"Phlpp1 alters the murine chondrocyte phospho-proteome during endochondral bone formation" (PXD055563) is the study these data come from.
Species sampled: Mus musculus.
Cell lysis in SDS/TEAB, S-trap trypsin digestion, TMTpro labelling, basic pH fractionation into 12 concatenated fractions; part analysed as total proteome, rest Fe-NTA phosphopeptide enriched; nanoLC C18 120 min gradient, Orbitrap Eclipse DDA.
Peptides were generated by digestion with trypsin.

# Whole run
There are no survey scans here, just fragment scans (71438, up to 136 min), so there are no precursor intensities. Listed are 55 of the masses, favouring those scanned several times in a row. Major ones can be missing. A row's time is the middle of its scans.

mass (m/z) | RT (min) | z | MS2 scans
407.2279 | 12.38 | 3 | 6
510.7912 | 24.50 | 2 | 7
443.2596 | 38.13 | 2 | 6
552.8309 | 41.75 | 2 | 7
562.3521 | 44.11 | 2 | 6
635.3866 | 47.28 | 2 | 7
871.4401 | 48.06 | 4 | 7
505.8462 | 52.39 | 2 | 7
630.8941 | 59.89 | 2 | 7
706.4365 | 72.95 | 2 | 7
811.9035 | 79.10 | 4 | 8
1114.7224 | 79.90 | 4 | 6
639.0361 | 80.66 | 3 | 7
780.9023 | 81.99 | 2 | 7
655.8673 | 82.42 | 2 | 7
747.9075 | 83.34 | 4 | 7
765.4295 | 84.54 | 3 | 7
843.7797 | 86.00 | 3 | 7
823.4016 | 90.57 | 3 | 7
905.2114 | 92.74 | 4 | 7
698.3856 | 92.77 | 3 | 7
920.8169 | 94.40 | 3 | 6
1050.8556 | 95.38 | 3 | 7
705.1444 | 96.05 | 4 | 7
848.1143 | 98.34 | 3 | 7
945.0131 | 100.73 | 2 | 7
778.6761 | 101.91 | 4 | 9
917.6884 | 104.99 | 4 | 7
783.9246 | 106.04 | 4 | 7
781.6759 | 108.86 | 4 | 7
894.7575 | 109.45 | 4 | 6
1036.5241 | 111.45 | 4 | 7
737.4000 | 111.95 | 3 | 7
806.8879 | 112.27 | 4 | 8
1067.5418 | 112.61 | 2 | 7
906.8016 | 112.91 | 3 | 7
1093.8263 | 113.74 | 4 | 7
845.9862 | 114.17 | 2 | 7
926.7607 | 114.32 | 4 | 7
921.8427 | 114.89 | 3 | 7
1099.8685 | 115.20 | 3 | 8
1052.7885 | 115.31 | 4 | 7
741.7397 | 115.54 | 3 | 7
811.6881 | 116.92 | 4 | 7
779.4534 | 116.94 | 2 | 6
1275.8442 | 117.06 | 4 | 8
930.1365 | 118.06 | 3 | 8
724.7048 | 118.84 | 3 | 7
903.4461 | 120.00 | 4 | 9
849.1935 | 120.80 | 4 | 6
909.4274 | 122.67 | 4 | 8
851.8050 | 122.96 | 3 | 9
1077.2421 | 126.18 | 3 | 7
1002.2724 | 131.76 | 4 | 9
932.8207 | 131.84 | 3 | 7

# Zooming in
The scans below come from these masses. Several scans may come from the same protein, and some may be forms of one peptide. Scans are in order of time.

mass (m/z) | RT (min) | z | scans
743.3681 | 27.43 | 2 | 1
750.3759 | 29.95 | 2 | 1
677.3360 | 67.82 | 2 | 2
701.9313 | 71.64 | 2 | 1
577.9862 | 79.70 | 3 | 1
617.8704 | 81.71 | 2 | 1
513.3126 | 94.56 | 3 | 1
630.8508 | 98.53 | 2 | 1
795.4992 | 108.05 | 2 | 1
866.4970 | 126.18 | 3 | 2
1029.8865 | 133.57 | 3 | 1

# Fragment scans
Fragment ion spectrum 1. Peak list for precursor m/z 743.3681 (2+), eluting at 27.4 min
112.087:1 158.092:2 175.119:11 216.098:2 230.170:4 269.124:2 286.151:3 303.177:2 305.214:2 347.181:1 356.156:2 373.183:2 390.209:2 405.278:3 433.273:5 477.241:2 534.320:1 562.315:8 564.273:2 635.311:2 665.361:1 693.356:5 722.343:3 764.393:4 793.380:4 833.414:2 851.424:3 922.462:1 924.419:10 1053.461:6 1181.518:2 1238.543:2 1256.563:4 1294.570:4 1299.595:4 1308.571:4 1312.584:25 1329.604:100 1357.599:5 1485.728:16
Shortlist:
1. (tmtpro)-QEMASASSSQR	almost certain, 99%
Protein: Heterogeneous nuclear ribonucleoprotein A1 (Hnrnpa1, P49312)
Fragment assignments: 175.12 is y1, 303.18 is y2, 390.21 is y3, 477.24 is y4, 564.27 is y5, 635.31 is y6, 722.34 is y7, 793.38 is y8, 924.42 is y9, 1053.46 is y10, 433.27 is b1, 562.32 is b2, 693.36 is b3, 764.39 is b4, 851.42 is b5, 922.46 is b6, 158.09 is y1-NH3, 286.15 is y2-NH3, 373.18 is y3-NH3, 833.41 is b5-H2O, 405.28 is a1, 534.32 is a2, 665.36 is a3, 1485.73 is parent, 112.09 is Imm-R-NH3, 305.21 is intact tag

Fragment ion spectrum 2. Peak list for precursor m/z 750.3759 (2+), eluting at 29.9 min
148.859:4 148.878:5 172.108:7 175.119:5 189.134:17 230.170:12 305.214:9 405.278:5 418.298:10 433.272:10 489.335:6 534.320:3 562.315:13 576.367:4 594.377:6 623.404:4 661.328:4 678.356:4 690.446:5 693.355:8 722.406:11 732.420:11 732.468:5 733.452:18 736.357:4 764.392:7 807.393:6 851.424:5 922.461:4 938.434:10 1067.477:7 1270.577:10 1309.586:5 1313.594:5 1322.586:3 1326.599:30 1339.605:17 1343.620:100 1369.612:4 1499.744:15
Compared with scan 1, the neutral mass is about 14.02 Da heavier. Shared peaks include that scan's b1, b2, b3, b4, b5 and b6. Moved by the same mass: that scan's y1 to 189.13, y7 to 736.36, y8 to 807.39, y9 to 938.43, y10 to 1067.48.
Shortlist:
1. (tmtpro)-QEMASASSSQR(me)	highly likely, 90%
Protein: Heterogeneous nuclear ribonucleoprotein A1 (Hnrnpa1, P49312)
Fragment assignments: 189.13 is y1, 736.36 is y7, 807.39 is y8, 938.43 is y9, 1067.48 is y10, 433.27 is b1, 562.32 is b2, 693.36 is b3, 764.39 is b4, 851.42 is b5, 922.46 is b6, 172.11 is y1-NH3, 405.28 is a1, 534.32 is a2, 1499.74 is parent, 305.21 is intact tag

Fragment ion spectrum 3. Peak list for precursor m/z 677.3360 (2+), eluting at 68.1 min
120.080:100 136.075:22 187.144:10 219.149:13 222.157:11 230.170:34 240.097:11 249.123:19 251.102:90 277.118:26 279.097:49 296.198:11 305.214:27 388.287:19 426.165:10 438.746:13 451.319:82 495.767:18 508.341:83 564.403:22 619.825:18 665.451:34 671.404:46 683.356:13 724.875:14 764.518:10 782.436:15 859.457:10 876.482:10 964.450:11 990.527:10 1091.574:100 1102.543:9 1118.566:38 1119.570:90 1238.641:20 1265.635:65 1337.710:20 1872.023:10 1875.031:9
Shortlist:
1. DYFEQYGK(tmtpro)	almost certain, 99%
Protein: Heterogeneous nuclear ribonucleoprotein A1 (Hnrnpa1, P49312)
Fragment assignments: 451.32 is y1, 508.34 is y2, 671.40 is y3, 1238.64 is y7, 619.83 is y7++, 279.10 is b2, 426.17 is b3, 782.44 is y4-NH3, 251.10 is a2, 249.12 is int FE-CO, 277.12 is int FE, 120.08 is Imm-F, 136.08 is Imm-Y, 305.21 is intact tag

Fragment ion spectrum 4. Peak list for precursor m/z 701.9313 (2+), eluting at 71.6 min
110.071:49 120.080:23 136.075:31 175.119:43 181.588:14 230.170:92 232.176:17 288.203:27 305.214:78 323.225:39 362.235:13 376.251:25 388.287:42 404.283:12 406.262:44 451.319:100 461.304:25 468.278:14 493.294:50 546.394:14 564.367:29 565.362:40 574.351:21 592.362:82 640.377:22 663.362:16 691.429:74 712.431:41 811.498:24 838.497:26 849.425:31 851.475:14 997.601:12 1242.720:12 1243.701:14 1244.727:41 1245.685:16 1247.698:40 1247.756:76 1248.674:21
Shortlist:
1. (tmtpro)-TSVVFNK(tmtpro)	almost certain, 99%
Protein: DNA-directed RNA polymerase I subunit RPA12 (Polr1h, Q791N7)
Fragment assignments: 451.32 is y1, 565.36 is y2, 712.43 is y3, 811.50 is y4, 997.60 is y6, 406.26 is b1, 493.29 is b2, 592.36 is b3, 691.43 is b4, 838.50 is b5, 574.35 is b3-H2O, 564.37 is a3, 120.08 is Imm-F, 305.21 is intact tag

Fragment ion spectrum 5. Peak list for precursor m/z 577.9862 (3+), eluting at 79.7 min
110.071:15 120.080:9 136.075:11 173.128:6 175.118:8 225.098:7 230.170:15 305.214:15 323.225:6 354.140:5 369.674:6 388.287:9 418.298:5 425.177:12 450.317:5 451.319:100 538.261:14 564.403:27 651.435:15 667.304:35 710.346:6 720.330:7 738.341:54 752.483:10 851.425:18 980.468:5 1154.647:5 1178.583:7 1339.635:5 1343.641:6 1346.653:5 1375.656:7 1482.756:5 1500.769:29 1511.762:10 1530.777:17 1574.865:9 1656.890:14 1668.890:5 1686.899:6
Shortlist:
1. HSEALEALETSIK(tmtpro)	almost certain, 99%
Protein: FERM, ARHGEF and pleckstrin domain-containing protein 1 (Farp1, F8VPU2)
Fragment assignments: 451.32 is y1, 564.40 is y2, 651.44 is y3, 752.48 is y4, 225.10 is b2, 354.14 is b3, 425.18 is b4, 538.26 is b5, 667.30 is b6, 738.34 is b7, 369.67 is b7++, 851.43 is b8, 980.47 is b9, 720.33 is b7-H2O, 710.35 is a7, 110.07 is Imm-H, 305.21 is intact tag

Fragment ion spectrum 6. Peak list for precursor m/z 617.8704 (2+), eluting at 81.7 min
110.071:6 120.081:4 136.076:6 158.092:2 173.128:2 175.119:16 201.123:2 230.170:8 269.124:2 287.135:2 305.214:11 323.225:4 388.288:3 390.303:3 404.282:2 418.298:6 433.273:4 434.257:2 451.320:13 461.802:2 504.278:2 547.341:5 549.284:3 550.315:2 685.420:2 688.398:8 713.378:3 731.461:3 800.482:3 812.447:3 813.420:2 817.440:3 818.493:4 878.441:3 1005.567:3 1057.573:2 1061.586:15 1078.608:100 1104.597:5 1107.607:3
Shortlist:
1. (tmtpro)-IEALSLER	almost certain, 98%
Protein: a variant or close relative of Phosphodiesterase 4D interacting protein (myomegalin) (Pde4dip, G3X9L9)
Fragment assignments: 175.12 is y1, 504.28 is y4, 688.40 is y6, 817.44 is y7, 418.30 is b1, 547.34 is b2, 731.46 is b4, 818.49 is b5, 158.09 is y1-NH3, 287.14 is y2-NH3, 800.48 is b5-H2O, 390.30 is a1, 305.21 is intact tag

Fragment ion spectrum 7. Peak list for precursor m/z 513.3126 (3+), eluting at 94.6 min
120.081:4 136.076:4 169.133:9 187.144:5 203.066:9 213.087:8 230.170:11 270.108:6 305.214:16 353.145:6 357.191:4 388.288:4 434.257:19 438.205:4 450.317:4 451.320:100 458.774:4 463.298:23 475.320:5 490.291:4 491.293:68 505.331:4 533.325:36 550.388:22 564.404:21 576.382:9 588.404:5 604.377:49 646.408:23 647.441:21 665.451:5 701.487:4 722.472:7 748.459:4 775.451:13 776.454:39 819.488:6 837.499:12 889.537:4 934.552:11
Shortlist:
1. (tmtpro)-WLPN(deam)GTLK(tmtpro)	almost certain, 98%
Protein: Long-chain-fatty-acid--CoA ligase 5 (Acsl5, Q8JZR0) (or a close relative)
Fragment assignments: 451.32 is y1, 564.40 is y2, 665.45 is y3, 722.47 is y4, 837.50 is y5, 934.55 is y6, 491.29 is b1, 604.38 is b2, 647.44 is y3-H2O, 819.49 is y5-H2O, 458.77 is y6-H2O++, 463.30 is a1, 576.38 is a2, 213.09 is int PN(deam), 270.11 is int PN(deam)G, 305.21 is intact tag

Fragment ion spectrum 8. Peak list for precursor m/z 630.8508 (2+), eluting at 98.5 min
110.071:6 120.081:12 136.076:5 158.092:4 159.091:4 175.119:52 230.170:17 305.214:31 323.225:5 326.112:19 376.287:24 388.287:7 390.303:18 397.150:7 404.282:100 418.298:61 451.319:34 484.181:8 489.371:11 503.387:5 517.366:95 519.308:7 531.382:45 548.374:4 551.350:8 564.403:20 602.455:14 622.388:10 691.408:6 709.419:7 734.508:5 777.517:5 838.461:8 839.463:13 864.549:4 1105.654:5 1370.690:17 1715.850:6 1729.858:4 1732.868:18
Shortlist:
1. (tmtpro)-IIVFSAC(triox)R	highly likely, 90%
Protein: Rho GTPase-activating protein 1 (Arhgap1, Q5FWK3)
Fragment assignments: 175.12 is y1, 326.11 is y2, 397.15 is y3, 484.18 is y4, 418.30 is b1, 531.38 is b2, 777.52 is b4, 864.55 is b5, 158.09 is y1-NH3, 390.30 is a1, 503.39 is a2, 602.46 is a3, 120.08 is Imm-F, 305.21 is intact tag

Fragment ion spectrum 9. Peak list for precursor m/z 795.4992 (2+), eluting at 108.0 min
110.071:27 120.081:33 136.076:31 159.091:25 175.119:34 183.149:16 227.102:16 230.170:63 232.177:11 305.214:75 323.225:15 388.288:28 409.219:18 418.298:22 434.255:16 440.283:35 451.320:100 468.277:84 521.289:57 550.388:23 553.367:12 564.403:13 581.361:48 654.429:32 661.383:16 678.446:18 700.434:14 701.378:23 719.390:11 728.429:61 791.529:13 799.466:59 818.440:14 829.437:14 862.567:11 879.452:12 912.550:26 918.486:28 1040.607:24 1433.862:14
Shortlist:
1. (tmtpro)-YLFALQVK(tmtpro)	almost certain, 99%
Protein: FERM, ARHGEF and pleckstrin domain-containing protein 1 (Farp1, F8VPU2)
Fragment assignments: 451.32 is y1, 550.39 is y2, 678.45 is y3, 791.53 is y4, 862.57 is y5, 468.28 is b1, 581.36 is b2, 728.43 is b3, 799.47 is b4, 912.55 is b5, 1040.61 is b6, 440.28 is a1, 553.37 is a2, 700.43 is a3, 120.08 is Imm-F, 136.08 is Imm-Y, 305.21 is intact tag

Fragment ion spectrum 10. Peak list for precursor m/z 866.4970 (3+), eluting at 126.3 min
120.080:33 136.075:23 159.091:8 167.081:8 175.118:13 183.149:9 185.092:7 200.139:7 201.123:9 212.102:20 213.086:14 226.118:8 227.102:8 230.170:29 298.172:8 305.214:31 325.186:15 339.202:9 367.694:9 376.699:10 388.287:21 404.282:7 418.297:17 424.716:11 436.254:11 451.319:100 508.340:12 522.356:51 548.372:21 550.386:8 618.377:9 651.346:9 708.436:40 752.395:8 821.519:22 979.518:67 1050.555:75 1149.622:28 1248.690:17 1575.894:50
Shortlist:
1. (tmtpro)-MTNTNLAVVFGPNLLWAK(tmtpro)	almost certain, 99%
Protein: Rho GTPase-activating protein 1 (Arhgap1, Q5FWK3)
Fragment assignments: 451.32 is y1, 522.36 is y2, 708.44 is y3, 821.52 is y4, 436.25 is b1, 651.35 is b3, 752.40 is b4, 979.52 is b6, 1050.56 is b7, 1149.62 is b8, 1248.69 is b9, 212.10 is int PN, 325.19 is int PNL, 120.08 is Imm-F, 159.09 is Imm-W, 305.21 is intact tag

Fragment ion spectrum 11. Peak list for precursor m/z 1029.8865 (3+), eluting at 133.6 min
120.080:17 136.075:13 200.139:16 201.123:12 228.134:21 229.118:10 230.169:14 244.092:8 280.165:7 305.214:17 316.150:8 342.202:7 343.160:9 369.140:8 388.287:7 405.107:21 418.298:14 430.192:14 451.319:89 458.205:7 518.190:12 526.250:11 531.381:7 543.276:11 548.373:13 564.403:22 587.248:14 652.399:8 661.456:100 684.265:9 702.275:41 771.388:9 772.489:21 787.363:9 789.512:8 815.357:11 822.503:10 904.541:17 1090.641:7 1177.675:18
Shortlist:
1. NLSDLIDLVPSLC(cam)EDLLSSVDQPLK(tmtpro)	highly likely, 90%
Protein: Isoform 2 of F-actin-capping protein subunit beta (Capzb, P47757-2) (or a close relative)
Fragment assignments: 451.32 is y1, 564.40 is y2, 661.46 is y3, 789.51 is y4, 904.54 is y5, 1090.64 is y7, 1177.68 is y8, 228.13 is b2, 430.19 is b4, 543.28 is b5, 771.39 is b7, 772.49 is y4-NH3, 526.25 is b5-NH3, 200.14 is a2, 201.12 is int LS, 229.12 is int DL, 244.09 is int DQ, 316.15 is int LSD, 342.20 is int DLI, 343.16 is int VDQ, 405.11 is int C(cam)ED, 458.21 is int PSLC(cam), 518.19 is int LC(cam)ED, 587.25 is int PSLC(cam)E, 702.28 is int PSLC(cam)ED, 305.21 is intact tag

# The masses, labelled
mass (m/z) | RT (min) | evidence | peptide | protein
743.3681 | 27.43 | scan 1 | (tmtpro)-QEMASASSSQR | Hnrnpa1
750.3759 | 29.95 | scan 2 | (tmtpro)-QEMASASSSQR(me) | Hnrnpa1
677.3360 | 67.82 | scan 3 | DYFEQYGK(tmtpro) | Hnrnpa1
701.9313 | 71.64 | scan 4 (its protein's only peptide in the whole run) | (tmtpro)-TSVVFNK(tmtpro) | Polr1h (rests on one peptide)
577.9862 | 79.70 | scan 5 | HSEALEALETSIK(tmtpro) | Farp1
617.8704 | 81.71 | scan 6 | (tmtpro)-IEALSLER | a variant or close relative of Pde4dip
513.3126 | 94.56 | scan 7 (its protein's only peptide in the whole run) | (tmtpro)-WLPN(deam)GTLK(tmtpro) | Acsl5 (or a close relative) (rests on one peptide)
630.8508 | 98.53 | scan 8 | (tmtpro)-IIVFSAC(triox)R | Arhgap1
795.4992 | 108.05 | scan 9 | (tmtpro)-YLFALQVK(tmtpro) | Farp1
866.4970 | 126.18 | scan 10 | (tmtpro)-MTNTNLAVVFGPNLLWAK(tmtpro) | Arhgap1
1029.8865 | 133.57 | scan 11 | NLSDLIDLVPSLC(cam)EDLLSSVDQPLK(tmtpro) | Capzb (or a close relative)

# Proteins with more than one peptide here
- Scans 1, 2 and 3: 2 peptides of Heterogeneous nuclear ribonucleoprotein A1 (Hnrnpa1, P49312). These scans cover residues 123-130 and 184-194 of its 320 residues.
- Scans 5 and 9: 2 peptides of FERM, ARHGEF and pleckstrin domain-containing protein 1 (Farp1, F8VPU2). These scans cover residues 134-141 and 647-659 of its 1048 residues.
- Scans 8 and 10: 2 peptides of Rho GTPase-activating protein 1 (Arhgap1, Q5FWK3). These scans cover residues 85-92 and 387-404 of its 439 residues.